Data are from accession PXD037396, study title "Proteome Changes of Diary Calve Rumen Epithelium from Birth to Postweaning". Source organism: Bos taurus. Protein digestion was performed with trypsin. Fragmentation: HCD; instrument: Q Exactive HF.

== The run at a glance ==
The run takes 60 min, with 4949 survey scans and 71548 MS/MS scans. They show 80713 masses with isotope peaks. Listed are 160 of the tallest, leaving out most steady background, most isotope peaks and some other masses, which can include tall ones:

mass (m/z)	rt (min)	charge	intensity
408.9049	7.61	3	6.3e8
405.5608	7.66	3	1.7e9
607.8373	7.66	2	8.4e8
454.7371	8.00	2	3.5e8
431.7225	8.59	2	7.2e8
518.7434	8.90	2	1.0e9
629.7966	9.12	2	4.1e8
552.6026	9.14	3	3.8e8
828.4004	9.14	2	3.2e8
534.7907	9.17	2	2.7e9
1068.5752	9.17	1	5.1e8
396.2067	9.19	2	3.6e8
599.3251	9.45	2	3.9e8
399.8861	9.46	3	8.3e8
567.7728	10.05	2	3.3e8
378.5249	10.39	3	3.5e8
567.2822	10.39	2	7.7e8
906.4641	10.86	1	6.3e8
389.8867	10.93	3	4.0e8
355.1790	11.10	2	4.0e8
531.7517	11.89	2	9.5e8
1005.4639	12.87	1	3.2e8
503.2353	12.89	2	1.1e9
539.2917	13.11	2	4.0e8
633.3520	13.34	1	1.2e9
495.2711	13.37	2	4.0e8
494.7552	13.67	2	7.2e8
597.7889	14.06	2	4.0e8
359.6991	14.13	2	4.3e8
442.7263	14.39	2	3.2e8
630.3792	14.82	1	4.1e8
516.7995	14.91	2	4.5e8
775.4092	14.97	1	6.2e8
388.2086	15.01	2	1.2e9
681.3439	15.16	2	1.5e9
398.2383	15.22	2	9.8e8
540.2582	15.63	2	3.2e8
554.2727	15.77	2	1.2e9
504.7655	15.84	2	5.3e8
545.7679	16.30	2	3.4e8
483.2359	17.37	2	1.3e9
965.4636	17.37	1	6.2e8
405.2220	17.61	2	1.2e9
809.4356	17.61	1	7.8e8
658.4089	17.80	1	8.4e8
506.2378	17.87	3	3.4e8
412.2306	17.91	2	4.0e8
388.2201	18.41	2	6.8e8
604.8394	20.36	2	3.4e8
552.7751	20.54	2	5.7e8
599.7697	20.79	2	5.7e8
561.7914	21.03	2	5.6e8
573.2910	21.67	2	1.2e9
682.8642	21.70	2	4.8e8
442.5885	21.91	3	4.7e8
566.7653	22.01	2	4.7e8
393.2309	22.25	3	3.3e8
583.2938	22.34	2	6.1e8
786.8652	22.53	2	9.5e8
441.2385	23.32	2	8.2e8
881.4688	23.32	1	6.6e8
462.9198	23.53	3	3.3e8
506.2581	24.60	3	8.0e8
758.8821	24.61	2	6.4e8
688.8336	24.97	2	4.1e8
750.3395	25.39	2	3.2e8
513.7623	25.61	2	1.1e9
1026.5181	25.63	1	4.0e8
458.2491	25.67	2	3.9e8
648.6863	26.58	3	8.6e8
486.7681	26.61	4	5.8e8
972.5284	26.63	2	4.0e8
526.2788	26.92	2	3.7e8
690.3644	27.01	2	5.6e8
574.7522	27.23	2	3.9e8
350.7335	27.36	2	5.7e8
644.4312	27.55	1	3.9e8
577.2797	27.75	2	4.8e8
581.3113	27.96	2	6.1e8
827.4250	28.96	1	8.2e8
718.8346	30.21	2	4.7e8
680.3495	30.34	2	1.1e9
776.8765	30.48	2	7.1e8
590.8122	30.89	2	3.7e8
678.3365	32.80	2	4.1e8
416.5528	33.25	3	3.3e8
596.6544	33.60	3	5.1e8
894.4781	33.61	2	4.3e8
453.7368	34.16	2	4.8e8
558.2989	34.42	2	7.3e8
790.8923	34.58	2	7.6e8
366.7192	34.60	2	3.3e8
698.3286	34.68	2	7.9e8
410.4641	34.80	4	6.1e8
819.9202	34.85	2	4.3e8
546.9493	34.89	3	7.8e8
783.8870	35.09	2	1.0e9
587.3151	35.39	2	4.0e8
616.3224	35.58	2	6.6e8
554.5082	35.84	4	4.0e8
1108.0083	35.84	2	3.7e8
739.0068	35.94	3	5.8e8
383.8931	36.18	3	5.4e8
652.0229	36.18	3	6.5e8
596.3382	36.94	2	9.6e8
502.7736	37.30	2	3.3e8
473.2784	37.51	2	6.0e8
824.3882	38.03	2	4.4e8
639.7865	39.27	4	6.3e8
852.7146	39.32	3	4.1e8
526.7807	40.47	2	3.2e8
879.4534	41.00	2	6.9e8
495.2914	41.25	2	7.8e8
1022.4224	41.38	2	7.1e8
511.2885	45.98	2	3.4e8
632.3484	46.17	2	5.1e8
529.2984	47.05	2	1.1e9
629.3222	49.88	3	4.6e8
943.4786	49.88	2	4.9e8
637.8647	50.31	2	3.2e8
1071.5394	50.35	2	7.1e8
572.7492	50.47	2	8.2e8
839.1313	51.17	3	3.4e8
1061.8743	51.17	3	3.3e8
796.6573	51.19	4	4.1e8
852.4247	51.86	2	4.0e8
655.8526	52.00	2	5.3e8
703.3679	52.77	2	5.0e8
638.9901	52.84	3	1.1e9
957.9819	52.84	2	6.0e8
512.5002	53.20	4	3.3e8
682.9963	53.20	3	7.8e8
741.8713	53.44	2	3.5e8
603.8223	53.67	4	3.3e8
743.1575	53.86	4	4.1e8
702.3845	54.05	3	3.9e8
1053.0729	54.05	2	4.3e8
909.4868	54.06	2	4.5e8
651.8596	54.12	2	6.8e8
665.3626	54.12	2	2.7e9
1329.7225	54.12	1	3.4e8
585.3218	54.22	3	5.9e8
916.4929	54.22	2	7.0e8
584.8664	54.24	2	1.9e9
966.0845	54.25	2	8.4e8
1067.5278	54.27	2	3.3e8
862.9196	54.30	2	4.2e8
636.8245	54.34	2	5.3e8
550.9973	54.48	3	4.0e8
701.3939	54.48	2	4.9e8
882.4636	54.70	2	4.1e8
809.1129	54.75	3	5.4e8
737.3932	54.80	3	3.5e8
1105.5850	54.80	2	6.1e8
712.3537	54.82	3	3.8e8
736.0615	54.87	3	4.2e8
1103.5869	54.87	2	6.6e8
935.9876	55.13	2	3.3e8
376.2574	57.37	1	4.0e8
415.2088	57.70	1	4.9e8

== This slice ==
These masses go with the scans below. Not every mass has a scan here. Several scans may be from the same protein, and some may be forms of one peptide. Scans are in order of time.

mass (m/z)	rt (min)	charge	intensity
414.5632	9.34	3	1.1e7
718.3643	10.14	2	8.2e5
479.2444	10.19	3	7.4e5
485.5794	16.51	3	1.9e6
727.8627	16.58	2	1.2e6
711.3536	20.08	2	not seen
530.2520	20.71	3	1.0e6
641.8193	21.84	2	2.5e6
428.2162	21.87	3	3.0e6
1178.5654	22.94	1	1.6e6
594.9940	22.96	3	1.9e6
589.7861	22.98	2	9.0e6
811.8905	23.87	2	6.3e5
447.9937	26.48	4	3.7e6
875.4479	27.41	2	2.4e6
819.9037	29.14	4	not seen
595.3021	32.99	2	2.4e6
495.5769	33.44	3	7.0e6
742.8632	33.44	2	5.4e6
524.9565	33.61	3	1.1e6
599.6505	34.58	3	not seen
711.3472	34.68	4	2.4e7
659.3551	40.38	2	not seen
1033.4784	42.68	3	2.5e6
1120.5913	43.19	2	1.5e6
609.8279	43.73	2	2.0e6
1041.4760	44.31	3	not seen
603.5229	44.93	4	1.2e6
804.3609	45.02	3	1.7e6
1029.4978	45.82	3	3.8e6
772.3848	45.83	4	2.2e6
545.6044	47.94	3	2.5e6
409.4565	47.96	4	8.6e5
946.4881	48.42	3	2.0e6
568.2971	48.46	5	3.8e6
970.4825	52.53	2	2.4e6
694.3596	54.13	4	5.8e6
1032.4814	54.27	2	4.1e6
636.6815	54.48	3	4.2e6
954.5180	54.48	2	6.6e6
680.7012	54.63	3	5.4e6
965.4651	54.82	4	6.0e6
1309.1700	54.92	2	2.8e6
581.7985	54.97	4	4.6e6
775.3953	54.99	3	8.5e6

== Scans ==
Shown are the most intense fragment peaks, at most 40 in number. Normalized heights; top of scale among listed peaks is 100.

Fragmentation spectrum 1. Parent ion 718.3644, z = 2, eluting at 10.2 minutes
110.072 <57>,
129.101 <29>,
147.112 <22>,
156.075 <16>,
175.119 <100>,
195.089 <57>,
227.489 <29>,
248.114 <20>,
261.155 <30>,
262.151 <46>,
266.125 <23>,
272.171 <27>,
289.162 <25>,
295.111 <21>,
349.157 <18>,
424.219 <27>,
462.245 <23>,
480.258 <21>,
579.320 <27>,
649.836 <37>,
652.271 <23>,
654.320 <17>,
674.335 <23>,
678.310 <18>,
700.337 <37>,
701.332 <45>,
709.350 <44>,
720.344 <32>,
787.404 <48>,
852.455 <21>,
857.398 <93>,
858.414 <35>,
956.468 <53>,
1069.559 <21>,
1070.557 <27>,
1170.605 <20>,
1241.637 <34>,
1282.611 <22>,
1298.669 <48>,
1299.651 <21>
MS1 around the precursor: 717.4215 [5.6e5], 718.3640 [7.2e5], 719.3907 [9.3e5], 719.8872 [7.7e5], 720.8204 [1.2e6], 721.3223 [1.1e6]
Leading candidate: HGATLVHC(cam)AAGVSR (99%)
From: Dual specificity protein phosphatase 14 (DUSP14, Q17QM8)
Annotated peaks:
- immonium H, 110.072
- y1+, 175.119
- b2+, 195.089
- b3-H2O+, 248.114
- y2+, 262.151
- b3+, 266.125
- b4-H2O+, 349.157
- b5-H2O+, 462.245
- b5+, 480.258
- b6+, 579.320
- y13++, 649.836
- precursor-H2O++, 709.350
- y7+, 720.344
- y8+, 857.398
- b8-H2O+, 858.414
- y9+, 956.468
- y10+, 1069.559
- y10+ 13C, 1070.557
- y11+, 1170.605
- y12+, 1241.637
- y13+, 1298.669

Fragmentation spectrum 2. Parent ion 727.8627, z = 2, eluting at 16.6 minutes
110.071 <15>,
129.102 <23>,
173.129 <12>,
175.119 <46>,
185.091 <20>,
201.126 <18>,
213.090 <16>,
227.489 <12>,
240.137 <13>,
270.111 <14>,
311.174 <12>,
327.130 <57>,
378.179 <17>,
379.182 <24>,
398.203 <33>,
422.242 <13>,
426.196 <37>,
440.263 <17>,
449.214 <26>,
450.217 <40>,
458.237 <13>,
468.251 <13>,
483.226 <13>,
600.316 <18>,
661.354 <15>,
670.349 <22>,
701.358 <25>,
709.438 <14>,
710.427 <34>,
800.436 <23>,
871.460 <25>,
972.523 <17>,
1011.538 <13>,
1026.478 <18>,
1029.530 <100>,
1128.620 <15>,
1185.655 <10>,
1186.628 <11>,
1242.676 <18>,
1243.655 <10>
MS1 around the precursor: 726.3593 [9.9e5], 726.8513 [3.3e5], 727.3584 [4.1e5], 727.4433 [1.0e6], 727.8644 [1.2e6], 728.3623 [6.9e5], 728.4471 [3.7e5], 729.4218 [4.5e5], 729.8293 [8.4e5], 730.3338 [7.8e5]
Leading candidate: DPGGVGTAVTAASHSK (99%)
From: Family with sequence similarity 83 member H (FAM83H, A0A3Q1M4P9)
Annotated peaks:
- immonium H, 110.071
- y1-H2O+, 129.102
- internal VT-CO, 173.129
- a2+, 185.091
- internal VT, 201.126
- b2+, 213.090
- b3+, 270.111
- internal PGGV, 311.174
- b4+, 327.130
- a5+, 398.203
- b5+, 426.196
- y4+, 458.237
- b6+, 483.226
- y6+, 600.316
- y15-H2O++, 661.354
- y15++, 670.349
- y7+, 701.358
- y8+, 800.436
- y9+, 871.460
- y10+, 972.523
- y11-H2O+, 1011.538
- y11+, 1029.530
- y12+, 1128.620
- y14+, 1242.676

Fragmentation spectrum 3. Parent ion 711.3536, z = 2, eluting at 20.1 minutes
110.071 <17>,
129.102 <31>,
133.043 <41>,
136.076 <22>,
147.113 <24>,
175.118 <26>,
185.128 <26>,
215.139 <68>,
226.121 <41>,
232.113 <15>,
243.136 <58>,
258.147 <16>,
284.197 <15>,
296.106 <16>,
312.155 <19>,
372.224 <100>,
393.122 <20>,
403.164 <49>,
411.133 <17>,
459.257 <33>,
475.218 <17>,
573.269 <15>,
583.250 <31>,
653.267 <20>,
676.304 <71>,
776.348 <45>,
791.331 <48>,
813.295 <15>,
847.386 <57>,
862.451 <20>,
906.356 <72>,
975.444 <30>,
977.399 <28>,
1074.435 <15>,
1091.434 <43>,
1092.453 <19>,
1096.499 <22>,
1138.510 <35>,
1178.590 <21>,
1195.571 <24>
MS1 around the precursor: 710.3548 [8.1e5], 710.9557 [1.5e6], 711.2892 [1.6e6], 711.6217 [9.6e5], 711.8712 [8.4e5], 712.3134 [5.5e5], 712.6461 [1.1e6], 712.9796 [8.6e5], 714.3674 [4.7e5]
Leading candidate: LAVYQAGASEGAER (90%)
From: Apolipoprotein E (APOE, Q03247)
Annotated peaks:
- immonium Y, 136.076
- y1+, 175.118
- b2+, 185.128
- b3+, 284.197
- y8+, 776.348
- y9+, 847.386
- y10+, 975.444
- y11+, 1138.510

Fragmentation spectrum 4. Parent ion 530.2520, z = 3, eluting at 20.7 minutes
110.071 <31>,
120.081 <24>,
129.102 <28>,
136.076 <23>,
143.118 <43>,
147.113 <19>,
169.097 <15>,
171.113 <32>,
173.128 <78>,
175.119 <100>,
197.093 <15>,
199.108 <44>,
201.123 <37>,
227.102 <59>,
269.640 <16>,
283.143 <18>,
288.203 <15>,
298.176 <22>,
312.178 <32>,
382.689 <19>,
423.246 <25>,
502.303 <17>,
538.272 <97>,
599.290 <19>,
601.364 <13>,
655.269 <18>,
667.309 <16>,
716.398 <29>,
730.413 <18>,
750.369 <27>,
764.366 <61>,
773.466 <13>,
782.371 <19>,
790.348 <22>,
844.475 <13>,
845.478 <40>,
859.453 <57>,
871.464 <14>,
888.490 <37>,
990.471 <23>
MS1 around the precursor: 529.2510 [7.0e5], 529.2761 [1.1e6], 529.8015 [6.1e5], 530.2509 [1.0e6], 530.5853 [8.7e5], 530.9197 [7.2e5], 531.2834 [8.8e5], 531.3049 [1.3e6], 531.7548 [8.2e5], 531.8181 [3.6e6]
Leading candidate: LGPEMAPEPEPEHR (99%)
From: Family with sequence similarity 83 member H (FAM83H, A0A3Q1M4P9)
Annotated peaks:
- immonium H, 110.071
- a2+, 143.118
- b2+, 171.113
- y1+, 175.119
- y4++, 269.640
- y2+, 312.178
- y6++, 382.689
- y4+, 538.272
- b6+, 599.290
- y5+, 667.309
- y6+, 764.366
- y8+, 990.471

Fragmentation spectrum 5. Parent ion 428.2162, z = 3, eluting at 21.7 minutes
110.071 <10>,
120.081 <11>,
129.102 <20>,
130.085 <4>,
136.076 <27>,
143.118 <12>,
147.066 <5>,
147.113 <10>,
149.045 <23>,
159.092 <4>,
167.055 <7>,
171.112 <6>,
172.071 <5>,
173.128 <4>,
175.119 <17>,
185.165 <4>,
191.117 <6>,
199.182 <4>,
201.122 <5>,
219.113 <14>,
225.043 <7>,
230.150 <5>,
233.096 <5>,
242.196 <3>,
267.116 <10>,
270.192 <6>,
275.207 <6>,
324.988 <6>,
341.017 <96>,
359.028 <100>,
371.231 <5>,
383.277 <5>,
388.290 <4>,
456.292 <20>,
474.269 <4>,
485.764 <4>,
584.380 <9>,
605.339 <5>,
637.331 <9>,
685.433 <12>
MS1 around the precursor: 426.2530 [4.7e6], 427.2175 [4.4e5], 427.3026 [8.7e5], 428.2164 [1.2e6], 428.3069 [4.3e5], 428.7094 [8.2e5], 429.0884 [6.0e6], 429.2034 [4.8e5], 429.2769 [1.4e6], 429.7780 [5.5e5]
Leading candidate: YMEENDLLKK (90%)
From: B-cell receptor-associated protein (BCAP31, Q5E9F1)
Annotated peaks:
- y1-H2O+, 129.102
- y1-NH3+, 130.085
- immonium Y, 136.076
- y1+, 147.113
- a2+, 267.116
- y2+, 275.207
- y3+, 388.290
- y8-H2O++, 485.764

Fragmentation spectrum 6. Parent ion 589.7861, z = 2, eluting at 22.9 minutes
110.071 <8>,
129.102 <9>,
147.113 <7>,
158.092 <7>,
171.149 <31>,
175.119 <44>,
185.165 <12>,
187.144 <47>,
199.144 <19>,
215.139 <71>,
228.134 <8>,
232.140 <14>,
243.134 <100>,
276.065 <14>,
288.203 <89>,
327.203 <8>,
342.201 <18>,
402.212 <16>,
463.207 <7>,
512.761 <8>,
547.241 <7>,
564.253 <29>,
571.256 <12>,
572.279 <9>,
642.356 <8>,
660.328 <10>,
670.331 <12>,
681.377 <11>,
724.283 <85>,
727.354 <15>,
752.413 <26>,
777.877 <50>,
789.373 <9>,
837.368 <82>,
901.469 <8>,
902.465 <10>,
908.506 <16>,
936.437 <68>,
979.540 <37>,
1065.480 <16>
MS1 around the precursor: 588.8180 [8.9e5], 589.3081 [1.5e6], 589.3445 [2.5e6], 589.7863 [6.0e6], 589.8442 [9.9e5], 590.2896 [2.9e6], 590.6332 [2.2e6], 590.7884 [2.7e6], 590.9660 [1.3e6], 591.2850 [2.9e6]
Leading candidate: LEVLC(cam)TQC(cam)R (99%)
From: 5'-nucleotidase (NT5E, Q05927)
Annotated peaks:
- y1-NH3+, 158.092
- y1+, 175.119
- a2+, 215.139
- b2+, 243.134
- b3+, 342.201
- y3+, 463.207
- y4+, 564.253
- y5+, 724.283
- y6+, 837.368
- y7+, 936.437
- y8+, 1065.480

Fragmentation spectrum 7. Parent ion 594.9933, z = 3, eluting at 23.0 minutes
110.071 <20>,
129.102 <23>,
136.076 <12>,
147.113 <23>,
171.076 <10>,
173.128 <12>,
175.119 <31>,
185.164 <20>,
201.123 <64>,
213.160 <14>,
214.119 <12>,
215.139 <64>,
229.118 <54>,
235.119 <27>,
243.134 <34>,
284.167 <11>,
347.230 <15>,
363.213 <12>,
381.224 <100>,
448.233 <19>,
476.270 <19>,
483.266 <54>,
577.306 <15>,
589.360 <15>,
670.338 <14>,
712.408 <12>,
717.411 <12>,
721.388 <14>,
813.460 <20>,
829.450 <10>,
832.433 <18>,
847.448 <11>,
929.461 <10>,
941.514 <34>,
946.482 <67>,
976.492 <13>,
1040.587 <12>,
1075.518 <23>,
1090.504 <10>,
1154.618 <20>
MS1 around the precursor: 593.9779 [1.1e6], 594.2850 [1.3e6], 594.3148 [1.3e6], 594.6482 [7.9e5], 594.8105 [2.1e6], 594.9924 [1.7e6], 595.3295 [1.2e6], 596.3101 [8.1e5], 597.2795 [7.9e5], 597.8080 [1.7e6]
Leading candidate: VELSTVNVQTTKPPNR (99%)
From: Small ribosomal subunit protein mS31 (MRPS31, P82925)
Annotated peaks:
- y1+, 175.119
- a2+, 201.123
- b2+, 229.118
- y4+, 483.266
- y6+, 712.408
- y13++, 721.388
- y7+, 813.460
- y8+, 941.514
- y9+, 1040.587
- y10+, 1154.618

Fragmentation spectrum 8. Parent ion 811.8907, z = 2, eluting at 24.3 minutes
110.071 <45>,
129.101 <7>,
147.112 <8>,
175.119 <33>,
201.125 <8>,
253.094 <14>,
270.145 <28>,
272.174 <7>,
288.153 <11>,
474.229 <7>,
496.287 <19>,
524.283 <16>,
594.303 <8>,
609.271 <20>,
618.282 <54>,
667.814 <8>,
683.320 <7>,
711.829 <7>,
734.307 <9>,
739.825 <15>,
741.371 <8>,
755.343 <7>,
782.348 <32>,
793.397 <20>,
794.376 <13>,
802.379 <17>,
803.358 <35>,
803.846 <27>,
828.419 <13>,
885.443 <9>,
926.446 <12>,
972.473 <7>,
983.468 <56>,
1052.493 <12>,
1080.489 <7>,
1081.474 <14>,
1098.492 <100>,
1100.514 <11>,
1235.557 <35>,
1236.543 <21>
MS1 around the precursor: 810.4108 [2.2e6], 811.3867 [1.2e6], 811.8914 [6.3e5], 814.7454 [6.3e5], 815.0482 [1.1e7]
Leading candidate: LSSVHN(deam)GGGAFGAAGYR isolated at M+1 (90%)
From: Plakophilin-3 (PKP3, Q08DQ0)
Annotated peaks:
- immonium H, 110.071
- y1+, 175.119
- b2+, 201.125
- internal HN(deam), 253.094
- b3-H2O+, 270.145
- b3+, 288.153
- a5+, 496.287
- b5+, 524.283
- y6+, 594.303
- y13++, 618.282
- y14++, 667.814
- y7+, 741.371
- precursor-H2O++, 802.379
- y10+, 926.446
- y11+, 983.468
- y12-NH3+, 1081.474
- y12+, 1098.492
- y13+, 1235.557

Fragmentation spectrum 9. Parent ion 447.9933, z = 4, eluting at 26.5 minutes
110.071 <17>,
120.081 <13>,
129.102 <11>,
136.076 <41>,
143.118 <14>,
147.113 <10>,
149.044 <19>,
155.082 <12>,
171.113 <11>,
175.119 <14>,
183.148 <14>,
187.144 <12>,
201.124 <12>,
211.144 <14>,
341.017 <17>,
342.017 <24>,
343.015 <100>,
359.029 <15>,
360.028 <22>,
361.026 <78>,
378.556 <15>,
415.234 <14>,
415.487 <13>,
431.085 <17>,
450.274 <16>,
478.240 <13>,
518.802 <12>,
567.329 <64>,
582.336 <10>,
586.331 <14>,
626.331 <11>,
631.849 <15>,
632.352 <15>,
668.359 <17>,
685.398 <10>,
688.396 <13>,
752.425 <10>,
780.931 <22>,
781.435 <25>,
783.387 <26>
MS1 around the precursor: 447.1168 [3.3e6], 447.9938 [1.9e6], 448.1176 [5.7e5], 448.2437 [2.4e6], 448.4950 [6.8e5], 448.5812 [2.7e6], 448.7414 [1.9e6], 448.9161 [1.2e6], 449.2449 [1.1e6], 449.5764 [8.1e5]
Leading candidate: MPGGALEPHTGLRPLSR (99%)
From: Family with sequence similarity 83 member H (FAM83H, A0A3Q1M4P9)
Annotated peaks:
- immonium H, 110.071
- y1+, 175.119
- y10+++, 378.556
- y16++++, 415.234
- y16++++ 13C, 415.487
- y8++, 450.274
- y9++, 518.802
- y10++, 567.329
- y11++, 631.849
- y11++ 13C, 632.352
- y12++, 688.396
- y14++, 752.425
- y15++, 780.931
- y15++ 13C, 781.435

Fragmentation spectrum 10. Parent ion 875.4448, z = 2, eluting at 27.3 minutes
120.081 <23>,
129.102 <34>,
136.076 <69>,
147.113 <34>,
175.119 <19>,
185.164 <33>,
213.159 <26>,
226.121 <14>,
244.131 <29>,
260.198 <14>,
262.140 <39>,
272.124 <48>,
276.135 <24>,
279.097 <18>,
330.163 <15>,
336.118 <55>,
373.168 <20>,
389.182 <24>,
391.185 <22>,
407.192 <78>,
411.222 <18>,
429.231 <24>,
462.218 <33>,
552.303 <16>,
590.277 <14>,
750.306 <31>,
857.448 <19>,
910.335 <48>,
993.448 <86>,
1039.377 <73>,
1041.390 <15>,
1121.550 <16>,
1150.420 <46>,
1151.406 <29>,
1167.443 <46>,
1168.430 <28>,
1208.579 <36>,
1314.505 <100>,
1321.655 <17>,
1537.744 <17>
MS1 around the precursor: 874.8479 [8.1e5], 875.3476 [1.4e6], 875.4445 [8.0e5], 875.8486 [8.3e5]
Leading candidate: VLSEISKPNDDYELK (99%)
From: Serpin family B member 13 (SERPINB13, E1BIP8)
Annotated peaks:
- y1-H2O+, 129.102
- immonium Y, 136.076
- y1+, 147.113
- a2+, 185.164
- b2+, 213.159
- y2+, 260.198
- internal LSE, 330.163
- b4-H2O+, 411.222
- b4+, 429.231
- y4+, 552.303
- y8+, 993.448
- y9+, 1121.550
- y10+, 1208.579
- y11+, 1321.655
- y13+, 1537.744

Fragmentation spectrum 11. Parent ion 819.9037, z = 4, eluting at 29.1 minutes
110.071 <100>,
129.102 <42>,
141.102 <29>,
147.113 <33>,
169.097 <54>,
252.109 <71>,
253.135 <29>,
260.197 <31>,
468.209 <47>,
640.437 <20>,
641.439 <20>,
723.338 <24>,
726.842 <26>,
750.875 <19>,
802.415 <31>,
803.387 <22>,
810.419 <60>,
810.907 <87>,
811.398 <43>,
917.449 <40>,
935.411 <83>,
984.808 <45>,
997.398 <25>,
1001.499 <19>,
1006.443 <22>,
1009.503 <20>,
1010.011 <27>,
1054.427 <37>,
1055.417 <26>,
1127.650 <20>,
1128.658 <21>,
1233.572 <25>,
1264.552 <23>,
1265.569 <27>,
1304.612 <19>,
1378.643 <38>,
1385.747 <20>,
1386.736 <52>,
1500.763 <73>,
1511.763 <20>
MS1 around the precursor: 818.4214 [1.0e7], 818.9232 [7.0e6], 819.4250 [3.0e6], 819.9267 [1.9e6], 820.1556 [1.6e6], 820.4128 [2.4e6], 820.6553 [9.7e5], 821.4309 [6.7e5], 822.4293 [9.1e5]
Leading candidate: GVPAPGPTPAHSSPELGHSPVAGGLAPDMSDKDK (90%)
From: Family with sequence similarity 83 member H (FAM83H, A0A3Q1M4P9)
Annotated peaks:
- immonium H, 110.071
- a2+, 129.102
- internal PA-CO, 141.102
- y1+, 147.113
- internal PA, 169.097
- y4++, 253.135
- y8++, 468.209
- y6+, 723.338
- y15++, 750.875
- y24+++, 811.398
- y8+, 935.411
- y30+++, 984.808
- y9+, 1006.443
- y12+, 1233.572
- y13+, 1304.612
- y15+, 1500.763

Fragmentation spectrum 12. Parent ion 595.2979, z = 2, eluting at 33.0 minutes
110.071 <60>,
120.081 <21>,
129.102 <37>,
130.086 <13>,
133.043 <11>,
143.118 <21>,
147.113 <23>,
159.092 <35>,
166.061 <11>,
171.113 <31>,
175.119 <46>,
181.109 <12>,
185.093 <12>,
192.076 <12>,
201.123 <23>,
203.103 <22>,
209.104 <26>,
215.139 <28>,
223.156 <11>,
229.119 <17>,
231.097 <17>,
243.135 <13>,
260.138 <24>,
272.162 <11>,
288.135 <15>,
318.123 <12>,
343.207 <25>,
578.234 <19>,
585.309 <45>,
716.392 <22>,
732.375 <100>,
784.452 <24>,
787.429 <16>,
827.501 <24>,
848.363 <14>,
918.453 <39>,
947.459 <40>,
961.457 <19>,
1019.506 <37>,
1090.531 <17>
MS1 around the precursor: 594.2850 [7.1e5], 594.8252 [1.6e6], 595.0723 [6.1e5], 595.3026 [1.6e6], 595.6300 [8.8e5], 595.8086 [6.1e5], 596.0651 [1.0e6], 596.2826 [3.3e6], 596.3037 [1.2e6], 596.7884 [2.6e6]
Leading candidate: LEC(cam)ADLLEAR (90%)
From: Aspartate--tRNA ligase, mitochondrial (DARS2, A6QPU5)
Annotated peaks:
- immonium C(cam), 133.043
- y1+, 175.119
- a2+, 215.139
- b2+, 243.135
- y6+, 716.392
- y7+, 787.429
- y8+, 947.459

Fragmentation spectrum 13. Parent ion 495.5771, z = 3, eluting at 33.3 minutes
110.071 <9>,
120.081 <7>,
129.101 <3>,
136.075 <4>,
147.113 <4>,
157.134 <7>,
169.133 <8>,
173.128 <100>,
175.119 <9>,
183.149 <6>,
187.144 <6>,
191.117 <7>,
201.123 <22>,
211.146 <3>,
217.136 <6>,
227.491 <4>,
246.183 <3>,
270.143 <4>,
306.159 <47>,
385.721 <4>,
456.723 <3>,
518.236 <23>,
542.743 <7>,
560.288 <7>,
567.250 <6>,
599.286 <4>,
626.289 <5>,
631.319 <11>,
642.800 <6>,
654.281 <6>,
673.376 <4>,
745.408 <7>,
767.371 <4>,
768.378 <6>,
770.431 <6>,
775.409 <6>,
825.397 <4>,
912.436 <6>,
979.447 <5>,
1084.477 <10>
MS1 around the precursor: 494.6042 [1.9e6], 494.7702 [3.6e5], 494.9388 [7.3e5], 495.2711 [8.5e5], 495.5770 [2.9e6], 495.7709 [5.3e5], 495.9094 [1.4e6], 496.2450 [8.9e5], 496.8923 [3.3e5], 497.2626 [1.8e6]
Leading candidate: SLSLGDSGHLPDMR (99%)
From: Plakophilin-3 (PKP3, Q08DQ0)
Annotated peaks:
- immonium H, 110.071
- a2+, 173.128
- y1+, 175.119
- b2+, 201.123
- b3-H2O+, 270.143
- y2+, 306.159
- y8++, 456.723
- y4+, 518.236
- y10++, 542.743
- y11++, 599.286
- y5+, 631.319
- y12++, 642.800
- y6+, 768.378
- y7+, 825.397
- y8+, 912.436
- y10+, 1084.477

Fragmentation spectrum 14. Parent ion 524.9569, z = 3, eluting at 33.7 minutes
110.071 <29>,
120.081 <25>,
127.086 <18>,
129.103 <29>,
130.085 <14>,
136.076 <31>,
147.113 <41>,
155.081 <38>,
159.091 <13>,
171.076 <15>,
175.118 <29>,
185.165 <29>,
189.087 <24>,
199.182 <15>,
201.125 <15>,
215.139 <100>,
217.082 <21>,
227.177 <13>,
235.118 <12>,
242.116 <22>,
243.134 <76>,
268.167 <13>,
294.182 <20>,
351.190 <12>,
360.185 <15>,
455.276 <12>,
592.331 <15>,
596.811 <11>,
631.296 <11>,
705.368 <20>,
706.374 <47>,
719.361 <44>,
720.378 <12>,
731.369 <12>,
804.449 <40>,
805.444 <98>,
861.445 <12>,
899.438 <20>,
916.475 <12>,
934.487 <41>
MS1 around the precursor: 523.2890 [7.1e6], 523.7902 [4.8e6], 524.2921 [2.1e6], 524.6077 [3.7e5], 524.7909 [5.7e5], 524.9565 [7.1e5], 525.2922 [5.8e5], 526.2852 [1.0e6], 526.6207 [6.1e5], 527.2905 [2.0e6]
Leading candidate: GPLLYAARPPQDFK (90%)
From: Leucine rich repeat containing 47 (LRRC47, A0AAA9TA93)
Annotated peaks:
- immonium F, 120.081
- a2+, 127.086
- y1-H2O+, 129.103
- y1-NH3+, 130.085
- immonium Y, 136.076
- y1+, 147.113
- b2+, 155.081
- b3+, 268.167
- y2+, 294.182
- y10++, 596.811
- b13-NH3++, 705.368
- y6+, 731.369

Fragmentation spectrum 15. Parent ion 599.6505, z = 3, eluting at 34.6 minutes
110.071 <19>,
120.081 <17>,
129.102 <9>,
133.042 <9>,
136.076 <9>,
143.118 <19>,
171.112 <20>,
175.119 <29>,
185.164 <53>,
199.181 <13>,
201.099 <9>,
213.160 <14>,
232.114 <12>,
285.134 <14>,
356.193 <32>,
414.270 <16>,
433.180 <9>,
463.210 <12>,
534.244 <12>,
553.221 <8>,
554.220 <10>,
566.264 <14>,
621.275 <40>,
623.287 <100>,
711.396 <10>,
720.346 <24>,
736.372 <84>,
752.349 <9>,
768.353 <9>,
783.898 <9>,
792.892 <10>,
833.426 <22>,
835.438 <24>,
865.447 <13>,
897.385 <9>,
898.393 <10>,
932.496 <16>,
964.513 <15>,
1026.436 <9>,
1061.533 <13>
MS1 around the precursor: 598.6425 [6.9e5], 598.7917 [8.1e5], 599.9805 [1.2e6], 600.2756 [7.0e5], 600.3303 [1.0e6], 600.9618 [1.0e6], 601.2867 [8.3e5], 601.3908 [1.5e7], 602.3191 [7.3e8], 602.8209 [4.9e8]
Leading candidate: LVEGLSHEVIVSAAC(cam)GR (99%)
From: Protein RCC2 (RCC2, A6QL85)
Annotated peaks:
- immonium H, 110.071
- immonium C(cam), 133.042
- y1+, 175.119
- a2+, 185.164
- b2+, 213.160
- y4+, 463.210
- y5+, 534.244
- y6+, 621.275
- y7+, 720.346
- y15-H2O++, 783.898
- y15++, 792.892
- y8+, 833.426
- b8+, 865.447
- y9+, 932.496
- b9+, 964.513
- y10+, 1061.533

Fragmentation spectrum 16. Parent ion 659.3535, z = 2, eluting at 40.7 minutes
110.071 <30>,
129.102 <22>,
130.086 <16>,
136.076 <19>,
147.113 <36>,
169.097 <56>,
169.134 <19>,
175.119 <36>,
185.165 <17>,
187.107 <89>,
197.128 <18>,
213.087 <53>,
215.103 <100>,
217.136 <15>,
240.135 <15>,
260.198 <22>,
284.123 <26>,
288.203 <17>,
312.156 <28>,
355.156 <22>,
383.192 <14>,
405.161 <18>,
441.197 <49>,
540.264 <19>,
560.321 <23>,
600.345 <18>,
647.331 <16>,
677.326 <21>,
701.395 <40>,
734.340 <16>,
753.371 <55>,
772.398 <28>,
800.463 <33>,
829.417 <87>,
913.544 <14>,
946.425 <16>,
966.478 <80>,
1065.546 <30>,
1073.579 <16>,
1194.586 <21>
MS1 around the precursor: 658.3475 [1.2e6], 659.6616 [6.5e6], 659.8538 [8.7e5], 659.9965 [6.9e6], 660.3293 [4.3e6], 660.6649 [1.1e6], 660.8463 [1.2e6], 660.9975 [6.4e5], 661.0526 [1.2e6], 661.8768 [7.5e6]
Leading candidate: LMC(cam)LVTGAPSIR (99%)
From: Aspartate--tRNA ligase, mitochondrial (DARS2, A6QPU5)
Annotated peaks:
- y1+, 175.119
- a2+, 217.136
- y2+, 288.203
- b3+, 405.161
- y6+, 600.345
- y7+, 701.395
- y8+, 800.463
- y9+, 913.544
- y10+, 1073.579

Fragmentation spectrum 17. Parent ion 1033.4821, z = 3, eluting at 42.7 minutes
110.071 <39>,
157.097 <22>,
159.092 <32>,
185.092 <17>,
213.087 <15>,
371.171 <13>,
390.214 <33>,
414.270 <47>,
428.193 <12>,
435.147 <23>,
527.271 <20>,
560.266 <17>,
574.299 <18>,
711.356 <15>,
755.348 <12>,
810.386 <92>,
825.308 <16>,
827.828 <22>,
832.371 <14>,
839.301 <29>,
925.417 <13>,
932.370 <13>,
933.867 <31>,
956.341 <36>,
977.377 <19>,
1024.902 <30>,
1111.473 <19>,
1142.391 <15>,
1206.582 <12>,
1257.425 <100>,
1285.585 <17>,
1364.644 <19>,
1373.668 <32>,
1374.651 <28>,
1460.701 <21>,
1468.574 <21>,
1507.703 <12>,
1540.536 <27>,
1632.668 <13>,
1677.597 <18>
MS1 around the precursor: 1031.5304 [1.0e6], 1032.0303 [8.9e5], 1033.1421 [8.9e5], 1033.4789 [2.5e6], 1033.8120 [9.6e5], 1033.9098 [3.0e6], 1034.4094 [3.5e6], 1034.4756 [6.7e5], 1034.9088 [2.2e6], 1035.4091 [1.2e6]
Leading candidate: SPWGC(cam)VGHGALYHSQSPEAFFAHC(cam)PGIK isolated at M+1 (80%); alternatively SPWGC(cam)VGHGALYHSQ(deam)SPEAFFAHC(cam)PGIK (10%)
A deamidated peptide is hard to tell from a heavier isotope of the unmodified one.
From: 2-oxoisovalerate dehydrogenase subunit beta, mitochondrial (BCKDHB, P21839)
Annotated peaks under the best match:
- immonium H, 110.071
- a2+, 157.097
- immonium W, 159.092
- b2+, 185.092
- b3+, 371.171
- y4+, 414.270
- b4+, 428.193
- y5+, 574.299
- y6+, 711.356
- b14++, 755.348
- b12+, 1285.585
- y12+, 1373.668
- y13+, 1460.701

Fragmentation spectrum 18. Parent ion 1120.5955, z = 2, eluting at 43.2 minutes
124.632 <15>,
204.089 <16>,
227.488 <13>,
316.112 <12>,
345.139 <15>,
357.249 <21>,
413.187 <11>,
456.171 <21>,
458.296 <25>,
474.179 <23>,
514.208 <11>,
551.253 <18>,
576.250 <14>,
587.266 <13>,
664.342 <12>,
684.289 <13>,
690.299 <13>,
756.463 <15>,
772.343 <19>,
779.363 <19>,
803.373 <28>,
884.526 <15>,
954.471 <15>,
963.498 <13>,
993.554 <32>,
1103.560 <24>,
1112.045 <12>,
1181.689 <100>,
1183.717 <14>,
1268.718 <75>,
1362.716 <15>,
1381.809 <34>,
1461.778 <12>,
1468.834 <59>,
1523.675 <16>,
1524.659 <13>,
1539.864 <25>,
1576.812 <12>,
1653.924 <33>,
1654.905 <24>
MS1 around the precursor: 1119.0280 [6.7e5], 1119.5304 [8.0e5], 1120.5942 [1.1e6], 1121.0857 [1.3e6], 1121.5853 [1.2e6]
Leading candidate: SAADELNASLSPTVQAQVTPIK (99%)
From: Peroxisomal trans-2-enoyl-CoA reductase (PECR, A0AAA9TJG9)
Annotated peaks:
- internal ADE, 316.112
- b4+, 345.139
- y3+, 357.249
- b5-H2O+, 456.171
- y4+, 458.296
- b5+, 474.179
- b6+, 587.266
- b7-NH3+, 684.289
- y7+, 756.463
- b8+, 772.343
- y8+, 884.526
- y11+, 1181.689
- y12+, 1268.718
- y13+, 1381.809
- y14+, 1468.834
- y15+, 1539.864
- y16+, 1653.924

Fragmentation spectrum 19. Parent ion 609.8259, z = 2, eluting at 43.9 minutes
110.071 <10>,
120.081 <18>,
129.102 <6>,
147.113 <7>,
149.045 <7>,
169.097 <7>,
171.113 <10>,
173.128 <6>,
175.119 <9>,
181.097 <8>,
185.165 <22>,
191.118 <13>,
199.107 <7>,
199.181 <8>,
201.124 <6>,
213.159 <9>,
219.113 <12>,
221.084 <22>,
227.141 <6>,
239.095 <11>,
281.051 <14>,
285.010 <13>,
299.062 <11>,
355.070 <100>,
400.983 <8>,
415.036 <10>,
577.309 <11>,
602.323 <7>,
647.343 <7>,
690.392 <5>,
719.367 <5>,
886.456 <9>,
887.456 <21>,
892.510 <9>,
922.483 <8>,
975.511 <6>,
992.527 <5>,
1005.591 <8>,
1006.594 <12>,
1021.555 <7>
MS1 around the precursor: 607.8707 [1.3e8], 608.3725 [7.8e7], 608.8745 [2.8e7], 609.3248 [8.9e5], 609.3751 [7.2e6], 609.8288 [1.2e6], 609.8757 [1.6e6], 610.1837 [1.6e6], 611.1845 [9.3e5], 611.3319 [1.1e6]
Leading candidate: ATAGDLLPSAFR (90%)
From: Family with sequence similarity 83 member H (FAM83H, A0A3Q1M4P9)
Annotated peaks:
- immonium F, 120.081
- y1+, 175.119
- y5+, 577.309
- y6+, 690.392
- y9+, 975.511

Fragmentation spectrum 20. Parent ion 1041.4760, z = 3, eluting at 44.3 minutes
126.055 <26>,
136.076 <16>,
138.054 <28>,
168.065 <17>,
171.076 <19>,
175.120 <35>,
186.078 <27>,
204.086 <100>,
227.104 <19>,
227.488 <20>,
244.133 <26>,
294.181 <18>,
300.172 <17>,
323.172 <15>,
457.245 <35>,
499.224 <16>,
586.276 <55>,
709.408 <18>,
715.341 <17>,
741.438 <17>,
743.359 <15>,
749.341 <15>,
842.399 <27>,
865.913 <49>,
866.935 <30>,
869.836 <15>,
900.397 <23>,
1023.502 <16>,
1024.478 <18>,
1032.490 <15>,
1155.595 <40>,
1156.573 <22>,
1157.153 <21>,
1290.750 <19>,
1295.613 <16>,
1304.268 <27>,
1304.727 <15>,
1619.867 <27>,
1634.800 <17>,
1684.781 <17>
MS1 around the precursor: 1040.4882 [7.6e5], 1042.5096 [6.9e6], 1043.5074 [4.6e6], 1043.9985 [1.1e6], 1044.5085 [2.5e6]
Leading candidate: no peptide assigned

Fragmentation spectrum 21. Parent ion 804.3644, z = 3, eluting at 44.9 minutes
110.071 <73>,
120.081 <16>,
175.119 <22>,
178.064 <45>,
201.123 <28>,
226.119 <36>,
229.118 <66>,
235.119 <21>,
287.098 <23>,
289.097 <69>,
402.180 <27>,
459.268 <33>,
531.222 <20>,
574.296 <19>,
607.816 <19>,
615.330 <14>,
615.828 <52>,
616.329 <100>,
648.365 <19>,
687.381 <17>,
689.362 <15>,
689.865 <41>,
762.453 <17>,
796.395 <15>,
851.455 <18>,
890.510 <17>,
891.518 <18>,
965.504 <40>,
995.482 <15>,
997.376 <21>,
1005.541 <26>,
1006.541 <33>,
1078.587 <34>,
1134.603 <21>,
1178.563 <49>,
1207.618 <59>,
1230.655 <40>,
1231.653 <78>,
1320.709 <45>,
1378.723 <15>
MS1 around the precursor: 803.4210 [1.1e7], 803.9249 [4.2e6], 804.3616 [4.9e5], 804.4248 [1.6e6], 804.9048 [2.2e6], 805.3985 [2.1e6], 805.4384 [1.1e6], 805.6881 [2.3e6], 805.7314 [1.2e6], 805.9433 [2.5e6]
Leading candidate: HPDEMSWNHVSMC(cam)ILN(deam)GGGIR (90%)
From: 5'-nucleotidase (NT5E, Q05927)
Annotated peaks:
- immonium H, 110.071
- y1+, 175.119
- b2+, 235.119
- y5+, 459.268
- y6+, 574.296
- y7+, 687.381
- b8+, 997.376
- y11+, 1178.563

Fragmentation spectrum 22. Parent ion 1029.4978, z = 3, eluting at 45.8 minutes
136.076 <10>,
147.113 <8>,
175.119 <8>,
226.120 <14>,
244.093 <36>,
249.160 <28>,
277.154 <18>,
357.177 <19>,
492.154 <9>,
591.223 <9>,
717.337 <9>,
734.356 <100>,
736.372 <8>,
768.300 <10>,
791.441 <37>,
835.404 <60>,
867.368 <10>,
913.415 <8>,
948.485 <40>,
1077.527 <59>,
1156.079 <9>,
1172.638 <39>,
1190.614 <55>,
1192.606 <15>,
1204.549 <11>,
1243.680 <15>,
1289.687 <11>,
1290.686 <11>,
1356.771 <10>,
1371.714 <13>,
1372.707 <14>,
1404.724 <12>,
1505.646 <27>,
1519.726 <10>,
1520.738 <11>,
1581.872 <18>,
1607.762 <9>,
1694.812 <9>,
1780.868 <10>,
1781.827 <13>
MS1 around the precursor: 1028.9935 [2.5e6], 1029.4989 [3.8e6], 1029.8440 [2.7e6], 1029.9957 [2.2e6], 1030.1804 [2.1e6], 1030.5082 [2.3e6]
Leading candidate: DQLYQQHYQWDPQLAPTRPQGLFEK (90%)
From: Family with sequence similarity 83 member H (FAM83H, A0A3Q1M4P9)
Annotated peaks:
- immonium Y, 136.076
- y1+, 147.113
- b2+, 244.093
- b3+, 357.177
- y14++, 791.441
- b7+, 913.415
- y23+++, 948.485
- y19++, 1156.079
- y10+, 1172.638
- y11+, 1243.680
- y12+, 1356.771
- b11+, 1505.646
- y14+, 1581.872

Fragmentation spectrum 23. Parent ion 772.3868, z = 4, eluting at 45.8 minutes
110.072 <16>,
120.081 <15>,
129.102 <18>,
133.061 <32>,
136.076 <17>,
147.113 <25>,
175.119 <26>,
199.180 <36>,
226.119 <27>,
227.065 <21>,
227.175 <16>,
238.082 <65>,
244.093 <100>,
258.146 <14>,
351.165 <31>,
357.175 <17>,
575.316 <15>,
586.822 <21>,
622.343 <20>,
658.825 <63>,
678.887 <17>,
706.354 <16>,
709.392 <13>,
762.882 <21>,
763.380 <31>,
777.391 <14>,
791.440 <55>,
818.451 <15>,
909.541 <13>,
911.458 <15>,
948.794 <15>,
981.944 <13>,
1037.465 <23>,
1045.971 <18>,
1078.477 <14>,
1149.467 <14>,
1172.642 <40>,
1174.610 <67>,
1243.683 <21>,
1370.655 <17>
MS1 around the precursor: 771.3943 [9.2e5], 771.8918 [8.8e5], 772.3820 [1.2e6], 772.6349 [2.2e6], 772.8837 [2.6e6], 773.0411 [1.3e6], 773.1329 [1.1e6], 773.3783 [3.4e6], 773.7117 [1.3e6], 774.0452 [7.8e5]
The same neutral mass as scan 22, in a different charge state and at about the same time. Shared peaks include that scan's b2+, b3+, y1+, y10+, y11+ and y14++.
Leading candidate: DQLYQQHYQWDPQLAPTRPQGLFEK (90%)
From: Family with sequence similarity 83 member H (FAM83H, A0A3Q1M4P9)
Annotated peaks:
- immonium H, 110.072
- immonium F, 120.081
- y1-H2O+, 129.102
- immonium Y, 136.076
- y1+, 147.113
- internal PQ, 226.119
- b2-NH3+, 227.065
- b2+, 244.093
- y2-H2O+, 258.146
- b3+, 357.175
- y5-H2O+, 575.316
- y10++, 586.822
- y11++, 622.343
- y12++, 678.887
- y14++, 791.440
- y7+, 818.451
- y10+, 1172.642
- y11+, 1243.683

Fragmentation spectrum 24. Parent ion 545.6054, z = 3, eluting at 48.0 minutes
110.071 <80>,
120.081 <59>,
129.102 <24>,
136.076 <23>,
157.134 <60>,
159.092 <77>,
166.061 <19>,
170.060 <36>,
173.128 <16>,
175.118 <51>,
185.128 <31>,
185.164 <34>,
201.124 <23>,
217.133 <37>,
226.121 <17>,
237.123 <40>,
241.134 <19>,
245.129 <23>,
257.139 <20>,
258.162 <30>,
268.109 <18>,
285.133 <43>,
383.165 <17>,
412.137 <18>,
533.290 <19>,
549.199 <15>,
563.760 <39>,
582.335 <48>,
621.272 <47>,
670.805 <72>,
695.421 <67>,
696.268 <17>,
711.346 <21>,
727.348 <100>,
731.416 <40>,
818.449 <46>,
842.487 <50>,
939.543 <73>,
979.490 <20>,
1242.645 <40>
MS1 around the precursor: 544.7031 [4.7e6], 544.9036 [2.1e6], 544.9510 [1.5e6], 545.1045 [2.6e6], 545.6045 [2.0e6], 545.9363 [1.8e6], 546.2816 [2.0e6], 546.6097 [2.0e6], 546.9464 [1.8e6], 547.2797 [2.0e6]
Leading candidate: FHC(cam)NHPFLFFIR (99%)
From: Serpin family B member 13 (SERPINB13, E1BIP8)
Annotated peaks:
- immonium H, 110.071
- immonium F, 120.081
- y1+, 175.118
- a2+, 257.139
- b2+, 285.133
- internal HC(cam)N, 412.137
- internal HC(cam)NH, 549.199
- y4+, 582.335
- y5+, 695.421
- b5+, 696.268
- y6+, 842.487
- y7+, 939.543

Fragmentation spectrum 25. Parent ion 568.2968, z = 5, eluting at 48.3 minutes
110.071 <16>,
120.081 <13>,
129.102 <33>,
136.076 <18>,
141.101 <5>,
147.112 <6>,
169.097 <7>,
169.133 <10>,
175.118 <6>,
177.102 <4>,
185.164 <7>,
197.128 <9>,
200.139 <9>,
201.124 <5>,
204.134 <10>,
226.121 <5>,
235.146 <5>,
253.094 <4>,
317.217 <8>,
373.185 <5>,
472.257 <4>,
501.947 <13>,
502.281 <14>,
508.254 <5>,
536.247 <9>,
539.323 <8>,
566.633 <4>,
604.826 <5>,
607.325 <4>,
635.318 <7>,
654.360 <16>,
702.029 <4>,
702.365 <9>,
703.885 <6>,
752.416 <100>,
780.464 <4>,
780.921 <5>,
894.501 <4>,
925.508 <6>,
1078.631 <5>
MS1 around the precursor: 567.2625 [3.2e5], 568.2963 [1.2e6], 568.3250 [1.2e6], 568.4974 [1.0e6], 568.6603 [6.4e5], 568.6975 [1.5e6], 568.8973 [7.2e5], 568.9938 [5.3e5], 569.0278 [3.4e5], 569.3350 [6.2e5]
Leading candidate: VPAGFYVGSYVHGAMHSPSLHNLVLGK (90%)
From: Elongation factor Ts, mitochondrial (TSFM, P43896)
Annotated peaks:
- immonium H, 110.071
- immonium F, 120.081
- y1-H2O+, 129.102
- immonium Y, 136.076
- internal PA-CO, 141.101
- y1+, 147.112
- internal PA, 169.097
- a2+, 169.133
- b2+, 197.128
- internal SL, 201.124
- y2+, 204.134
- y3+, 317.217
- internal PAGF, 373.185
- b5+, 472.257
- y14+++, 501.947
- y14+++ 13C, 502.281
- internal PAGFY, 536.247
- y10++, 539.323
- y16+++, 566.633
- a6+, 607.325
- b6+, 635.318
- y20+++, 702.029
- y20+++ 13C, 702.365
- y14++, 752.416
- y7+, 780.464
- y15++, 780.921

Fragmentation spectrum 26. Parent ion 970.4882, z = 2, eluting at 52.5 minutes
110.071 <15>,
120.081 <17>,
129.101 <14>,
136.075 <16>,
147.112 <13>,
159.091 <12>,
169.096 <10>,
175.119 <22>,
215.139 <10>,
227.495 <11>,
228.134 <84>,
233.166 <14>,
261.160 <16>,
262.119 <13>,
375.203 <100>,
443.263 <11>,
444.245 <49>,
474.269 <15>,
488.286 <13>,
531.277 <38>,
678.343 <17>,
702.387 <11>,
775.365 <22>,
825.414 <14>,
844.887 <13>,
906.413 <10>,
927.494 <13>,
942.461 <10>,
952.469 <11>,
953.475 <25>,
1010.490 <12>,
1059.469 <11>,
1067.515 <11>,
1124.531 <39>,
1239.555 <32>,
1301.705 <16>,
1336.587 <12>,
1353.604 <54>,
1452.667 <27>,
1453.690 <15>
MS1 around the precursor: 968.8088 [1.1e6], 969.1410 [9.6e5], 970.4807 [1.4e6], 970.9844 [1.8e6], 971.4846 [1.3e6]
Leading candidate: INFLVNN(deam)GGGQFFSPAEK (95%)
From: Peroxisomal trans-2-enoyl-CoA reductase (PECR, A0AAA9TJG9)
Annotated peaks:
- immonium F, 120.081
- y1-H2O+, 129.101
- y1+, 147.112
- internal PA, 169.096
- b2+, 228.134
- internal FL-CO, 233.166
- internal FL, 261.160
- internal NF, 262.119
- b3+, 375.203
- y4+, 444.245
- internal NFLV, 474.269
- b4+, 488.286
- y5+, 531.277
- y6+, 678.343
- y7+, 825.414
- y8+, 953.475
- y9+, 1010.490
- y10+, 1067.515
- y11+, 1124.531
- y12+, 1239.555
- y13-NH3+, 1336.587
- y13+, 1353.604
- y14+, 1452.667

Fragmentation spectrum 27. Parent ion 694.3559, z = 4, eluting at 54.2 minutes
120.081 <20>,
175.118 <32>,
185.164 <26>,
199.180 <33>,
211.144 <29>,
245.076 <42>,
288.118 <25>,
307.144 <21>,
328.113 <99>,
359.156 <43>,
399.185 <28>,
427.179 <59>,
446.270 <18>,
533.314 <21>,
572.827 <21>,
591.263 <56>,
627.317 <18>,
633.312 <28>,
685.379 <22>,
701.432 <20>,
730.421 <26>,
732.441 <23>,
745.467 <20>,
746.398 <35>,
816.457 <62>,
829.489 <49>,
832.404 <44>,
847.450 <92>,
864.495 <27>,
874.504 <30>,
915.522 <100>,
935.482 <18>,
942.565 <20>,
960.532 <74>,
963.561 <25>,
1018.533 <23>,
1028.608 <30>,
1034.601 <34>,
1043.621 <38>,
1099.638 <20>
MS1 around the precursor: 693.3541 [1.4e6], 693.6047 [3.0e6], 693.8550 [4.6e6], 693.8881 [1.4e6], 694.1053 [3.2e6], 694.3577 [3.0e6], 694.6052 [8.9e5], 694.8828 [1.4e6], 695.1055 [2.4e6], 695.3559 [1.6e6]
Leading candidate: IVGC(cam)THITAQTAVLMETLGALGAQC(cam)R isolated at M+3 (60%)
From: Adenosylhomocysteinase 3 (AHCYL2, A6QLP2), if the peptide is right
Annotated peaks:
- y1+, 175.118
- a2+, 185.164
- y5+, 591.263
- b12++, 627.317
- y8+, 832.404
- b9-H2O+, 935.482

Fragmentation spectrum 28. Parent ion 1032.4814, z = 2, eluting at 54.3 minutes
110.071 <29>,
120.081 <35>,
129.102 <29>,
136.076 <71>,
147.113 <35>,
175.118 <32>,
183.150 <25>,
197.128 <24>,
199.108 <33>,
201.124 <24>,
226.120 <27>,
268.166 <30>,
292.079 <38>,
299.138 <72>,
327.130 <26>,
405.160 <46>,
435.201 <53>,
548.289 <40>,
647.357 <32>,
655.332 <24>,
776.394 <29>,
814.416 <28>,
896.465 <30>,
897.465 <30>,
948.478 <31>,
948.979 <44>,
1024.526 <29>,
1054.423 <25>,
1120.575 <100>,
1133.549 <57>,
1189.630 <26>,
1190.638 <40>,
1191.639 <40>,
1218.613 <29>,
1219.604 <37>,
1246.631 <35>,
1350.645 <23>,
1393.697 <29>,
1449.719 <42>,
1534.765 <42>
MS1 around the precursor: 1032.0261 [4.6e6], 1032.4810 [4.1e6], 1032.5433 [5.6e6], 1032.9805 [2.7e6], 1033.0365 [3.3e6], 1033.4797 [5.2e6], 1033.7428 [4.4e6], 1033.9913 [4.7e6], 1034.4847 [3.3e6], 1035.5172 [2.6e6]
Leading candidate: YYGGTEFIDELEVLC(cam)QK (99%)
From: Serine hydroxymethyltransferase, cytosolic (SHMT1, Q5E9P9)
Annotated peaks:
- immonium F, 120.081
- y1-H2O+, 129.102
- immonium Y, 136.076
- y1+, 147.113
- a2+, 299.138
- b2+, 327.130
- y3+, 435.201
- y4+, 548.289
- y5+, 647.357
- y6+, 776.394
- y9+, 1133.549
- y10+, 1246.631
- y11+, 1393.697

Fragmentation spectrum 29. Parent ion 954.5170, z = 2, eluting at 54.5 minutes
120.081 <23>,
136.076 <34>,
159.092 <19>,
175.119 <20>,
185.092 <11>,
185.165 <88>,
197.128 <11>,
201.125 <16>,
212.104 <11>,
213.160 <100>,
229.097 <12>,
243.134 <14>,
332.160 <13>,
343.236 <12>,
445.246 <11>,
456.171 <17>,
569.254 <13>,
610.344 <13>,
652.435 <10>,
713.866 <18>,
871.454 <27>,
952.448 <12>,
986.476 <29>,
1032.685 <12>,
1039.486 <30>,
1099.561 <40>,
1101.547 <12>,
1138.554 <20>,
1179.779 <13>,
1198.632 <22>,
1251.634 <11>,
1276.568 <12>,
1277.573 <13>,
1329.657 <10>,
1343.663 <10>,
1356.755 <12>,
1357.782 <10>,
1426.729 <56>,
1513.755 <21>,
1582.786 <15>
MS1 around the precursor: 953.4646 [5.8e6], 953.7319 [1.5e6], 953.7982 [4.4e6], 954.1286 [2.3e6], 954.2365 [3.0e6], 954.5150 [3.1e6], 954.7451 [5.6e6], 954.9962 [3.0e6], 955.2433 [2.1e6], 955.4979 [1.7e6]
Leading candidate: VILPSFLVSGGDGFQMIK (90%)
From: 5'-nucleotidase (NT5E, Q05927)
Annotated peaks:
- immonium F, 120.081
- a2+, 185.165
- b2+, 213.160
- internal PSF, 332.160
- internal LPSF, 445.246
- y9+, 952.448
- y10+, 1039.486
- y11+, 1138.554
- y12+, 1251.634
- y15+, 1582.786

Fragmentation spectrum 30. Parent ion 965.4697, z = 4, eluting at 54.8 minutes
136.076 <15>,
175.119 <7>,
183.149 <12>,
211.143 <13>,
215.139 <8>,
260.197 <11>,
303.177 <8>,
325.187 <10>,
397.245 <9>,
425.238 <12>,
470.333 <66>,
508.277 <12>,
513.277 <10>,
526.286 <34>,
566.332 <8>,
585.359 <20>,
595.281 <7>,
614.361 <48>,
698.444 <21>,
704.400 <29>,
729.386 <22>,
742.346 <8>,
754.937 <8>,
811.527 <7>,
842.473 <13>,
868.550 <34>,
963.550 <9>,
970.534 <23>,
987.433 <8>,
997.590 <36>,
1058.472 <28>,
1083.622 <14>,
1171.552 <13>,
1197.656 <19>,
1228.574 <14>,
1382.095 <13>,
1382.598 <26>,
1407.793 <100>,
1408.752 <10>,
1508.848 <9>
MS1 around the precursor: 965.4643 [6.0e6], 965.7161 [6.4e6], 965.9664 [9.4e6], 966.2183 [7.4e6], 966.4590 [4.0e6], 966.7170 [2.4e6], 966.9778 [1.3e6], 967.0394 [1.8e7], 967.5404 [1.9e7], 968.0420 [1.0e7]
Leading candidate: GTEVAHFMNALGYDAMALGNHEFDNGVEGLIDPLLK (90%)
From: 5'-nucleotidase (NT5E, Q05927)
Annotated peaks:
- immonium Y, 136.076
- y2+, 260.197
- y4+, 470.333
- y5+, 585.359
- b6+, 595.281
- y6+, 698.444
- b7+, 742.346
- y7+, 811.527
- y8+, 868.550
- b9+, 987.433
- y9+, 997.590
- b10+, 1058.472
- b11+, 1171.552
- b12+, 1228.574
- b26++, 1382.095
- b26++ 13C, 1382.598

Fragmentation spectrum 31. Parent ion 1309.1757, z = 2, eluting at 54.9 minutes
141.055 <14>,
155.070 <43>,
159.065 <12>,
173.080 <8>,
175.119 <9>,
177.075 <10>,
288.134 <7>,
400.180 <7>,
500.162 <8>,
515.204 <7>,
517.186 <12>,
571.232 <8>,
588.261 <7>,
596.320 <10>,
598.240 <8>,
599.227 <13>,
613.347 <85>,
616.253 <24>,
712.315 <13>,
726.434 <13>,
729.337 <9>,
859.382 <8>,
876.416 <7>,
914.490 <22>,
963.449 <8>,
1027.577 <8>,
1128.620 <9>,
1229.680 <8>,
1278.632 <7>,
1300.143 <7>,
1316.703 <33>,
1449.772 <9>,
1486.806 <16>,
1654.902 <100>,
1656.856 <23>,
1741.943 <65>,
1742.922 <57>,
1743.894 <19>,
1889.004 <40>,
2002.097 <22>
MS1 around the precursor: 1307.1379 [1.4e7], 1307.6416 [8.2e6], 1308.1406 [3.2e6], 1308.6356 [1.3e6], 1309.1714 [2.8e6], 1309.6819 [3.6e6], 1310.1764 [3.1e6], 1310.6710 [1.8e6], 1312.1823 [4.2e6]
Leading candidate: TDEGNVLFSPAGISTTIGMLPPMIR (99%)
From: Serpin family B member 13 (SERPINB13, E1BIP8)
Annotated peaks:
- y1+, 175.119
- internal EGNV, 400.180
- b5-NH3+, 500.162
- b5+, 517.186
- a6+, 588.261
- y5-NH3+, 596.320
- b6-H2O+, 598.240
- b6-NH3+, 599.227
- y5+, 613.347
- b6+, 616.253
- b7-NH3+, 712.315
- y6+, 726.434
- b7+, 729.337
- b8-NH3+, 859.382
- b8+, 876.416
- y8+, 914.490
- b9+, 963.449
- y9+, 1027.577
- y10+, 1128.620
- y11+, 1229.680
- precursor-H2O++, 1300.143
- y12+, 1316.703
- y14+, 1486.806
- y16+, 1654.902
- y17+, 1741.943
- y18+, 1889.004
- y19+, 2002.097

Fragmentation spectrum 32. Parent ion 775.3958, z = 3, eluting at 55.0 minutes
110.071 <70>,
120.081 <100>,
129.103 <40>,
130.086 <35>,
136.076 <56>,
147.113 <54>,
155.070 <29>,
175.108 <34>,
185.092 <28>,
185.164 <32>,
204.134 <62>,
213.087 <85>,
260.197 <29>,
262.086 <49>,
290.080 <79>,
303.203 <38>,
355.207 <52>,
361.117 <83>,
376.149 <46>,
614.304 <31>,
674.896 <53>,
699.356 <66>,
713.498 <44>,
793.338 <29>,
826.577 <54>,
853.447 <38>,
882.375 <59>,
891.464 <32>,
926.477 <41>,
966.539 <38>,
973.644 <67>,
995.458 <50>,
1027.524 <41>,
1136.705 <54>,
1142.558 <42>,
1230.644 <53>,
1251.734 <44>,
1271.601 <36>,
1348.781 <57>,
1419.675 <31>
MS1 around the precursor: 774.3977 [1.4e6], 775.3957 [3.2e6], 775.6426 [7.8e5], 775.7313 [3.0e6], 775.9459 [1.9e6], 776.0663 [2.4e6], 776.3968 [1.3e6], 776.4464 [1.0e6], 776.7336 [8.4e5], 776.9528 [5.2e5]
Leading candidate: EC(cam)HGLVDALVTYINHALDVGK (90%)
From: Plakophilin-3 (PKP3, Q08DQ0)
Annotated peaks:
- immonium H, 110.071
- y1-H2O+, 129.103
- y1-NH3+, 130.086
- immonium Y, 136.076
- y1+, 147.113
- y2+, 204.134
- a2+, 262.086
- b2+, 290.080
- y3+, 303.203
- b7-H2O+, 793.338
- y8+, 853.447
- b8+, 882.375
- y9+, 966.539
- b9+, 995.458
- y11+, 1230.644

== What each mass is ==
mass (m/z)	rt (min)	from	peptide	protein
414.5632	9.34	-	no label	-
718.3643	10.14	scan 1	HGATLVHC(cam)AAGVSR	DUSP14
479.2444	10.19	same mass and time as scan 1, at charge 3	HGATLVHC(cam)AAGVSR	DUSP14
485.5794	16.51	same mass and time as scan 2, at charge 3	DPGGVGTAVTAASHSK	FAM83H
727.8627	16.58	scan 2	DPGGVGTAVTAASHSK	FAM83H
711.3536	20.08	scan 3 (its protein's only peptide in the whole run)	LAVYQAGASEGAER	APOE (rests on one peptide)
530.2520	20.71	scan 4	LGPEMAPEPEPEHR	FAM83H
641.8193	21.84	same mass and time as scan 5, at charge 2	YMEENDLLKK	BCAP31
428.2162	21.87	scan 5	YMEENDLLKK	BCAP31
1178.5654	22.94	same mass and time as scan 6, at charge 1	LEVLC(cam)TQC(cam)R	NT5E
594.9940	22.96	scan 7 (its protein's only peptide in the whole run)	VELSTVNVQTTKPPNR	MRPS31 (rests on one peptide)
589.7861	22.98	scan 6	LEVLC(cam)TQC(cam)R	NT5E
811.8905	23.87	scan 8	LSSVHN(deam)GGGAFGAAGYR isolated at M+1	PKP3
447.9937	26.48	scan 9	MPGGALEPHTGLRPLSR	FAM83H
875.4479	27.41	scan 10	VLSEISKPNDDYELK	SERPINB13
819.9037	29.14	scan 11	GVPAPGPTPAHSSPELGHSPVAGGLAPDMSDKDK	FAM83H
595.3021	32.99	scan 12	LEC(cam)ADLLEAR	DARS2
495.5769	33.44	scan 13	SLSLGDSGHLPDMR	PKP3
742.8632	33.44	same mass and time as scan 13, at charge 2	SLSLGDSGHLPDMR	PKP3
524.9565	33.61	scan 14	GPLLYAARPPQDFK	LRRC47
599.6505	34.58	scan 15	LVEGLSHEVIVSAAC(cam)GR	RCC2
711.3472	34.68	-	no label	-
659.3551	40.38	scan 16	LMC(cam)LVTGAPSIR	DARS2
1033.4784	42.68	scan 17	SPWGC(cam)VGHGALYHSQSPEAFFAHC(cam)PGIK isolated at M+1 (uncertain)	BCKDHB
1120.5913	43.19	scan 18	SAADELNASLSPTVQAQVTPIK	PECR
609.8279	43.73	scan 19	ATAGDLLPSAFR	FAM83H
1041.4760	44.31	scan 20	no label	-
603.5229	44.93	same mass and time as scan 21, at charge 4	HPDEMSWNHVSMC(cam)ILN(deam)GGGIR	NT5E
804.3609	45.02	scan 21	HPDEMSWNHVSMC(cam)ILN(deam)GGGIR	NT5E
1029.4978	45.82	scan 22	DQLYQQHYQWDPQLAPTRPQGLFEK	FAM83H
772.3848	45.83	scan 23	DQLYQQHYQWDPQLAPTRPQGLFEK	FAM83H
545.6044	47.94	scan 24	FHC(cam)NHPFLFFIR	SERPINB13
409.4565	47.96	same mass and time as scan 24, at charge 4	FHC(cam)NHPFLFFIR	SERPINB13
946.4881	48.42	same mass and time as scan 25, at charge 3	VPAGFYVGSYVHGAMHSPSLHNLVLGK	TSFM
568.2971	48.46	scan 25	VPAGFYVGSYVHGAMHSPSLHNLVLGK	TSFM
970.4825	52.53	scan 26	INFLVNN(deam)GGGQFFSPAEK	PECR
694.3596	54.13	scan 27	IVGC(cam)THITAQTAVLMETLGALGAQC(cam)R isolated at M+3 (uncertain)	AHCYL2, if the peptide is right
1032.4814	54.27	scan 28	YYGGTEFIDELEVLC(cam)QK	SHMT1
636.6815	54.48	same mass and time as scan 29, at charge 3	VILPSFLVSGGDGFQMIK	NT5E
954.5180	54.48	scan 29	VILPSFLVSGGDGFQMIK	NT5E
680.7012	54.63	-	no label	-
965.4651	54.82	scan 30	GTEVAHFMNALGYDAMALGNHEFDNGVEGLIDPLLK	NT5E
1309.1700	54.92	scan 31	TDEGNVLFSPAGISTTIGMLPPMIR	SERPINB13
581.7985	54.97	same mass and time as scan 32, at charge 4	EC(cam)HGLVDALVTYINHALDVGK	PKP3
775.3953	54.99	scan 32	EC(cam)HGLVDALVTYINHALDVGK	PKP3

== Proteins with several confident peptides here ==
- Scans 2, 4, 9, 11, 19, 22 and 23: 6 peptides of Family with sequence similarity 83 member H (FAM83H, A0A3Q1M4P9). These scans cover residues 553-569, 643-667, 748-761, 812-823, 941-956 and 1249-1282 of its 1372 residues.
- Scans 6, 21, 29 and 30: 4 peptides of 5'-nucleotidase (NT5E, Q05927). These scans cover residues 98-133, 375-395, 472-480 and 495-512 of its 574 residues.
- Scans 8, 13 and 32: 3 peptides of Plakophilin-3 (PKP3, Q08DQ0). These scans cover residues 132-148, 282-295 and 495-515 of its 793 residues.
- Scans 10, 24 and 31: 3 peptides of Serpin family B member 13 (SERPINB13, E1BIP8). These scans cover residues 43-67, 90-104 and 357-368 of its 384 residues.
- Scans 12 and 16: 2 peptides of Aspartate--tRNA ligase, mitochondrial (DARS2, A6QPU5). These scans cover residues 454-463 and 585-596 of its 651 residues.
- Scans 18 and 26: 2 peptides of Peroxisomal trans-2-enoyl-CoA reductase (PECR, A0AAA9TJG9). These scans cover residues 59-80 and 103-120 of its 325 residues.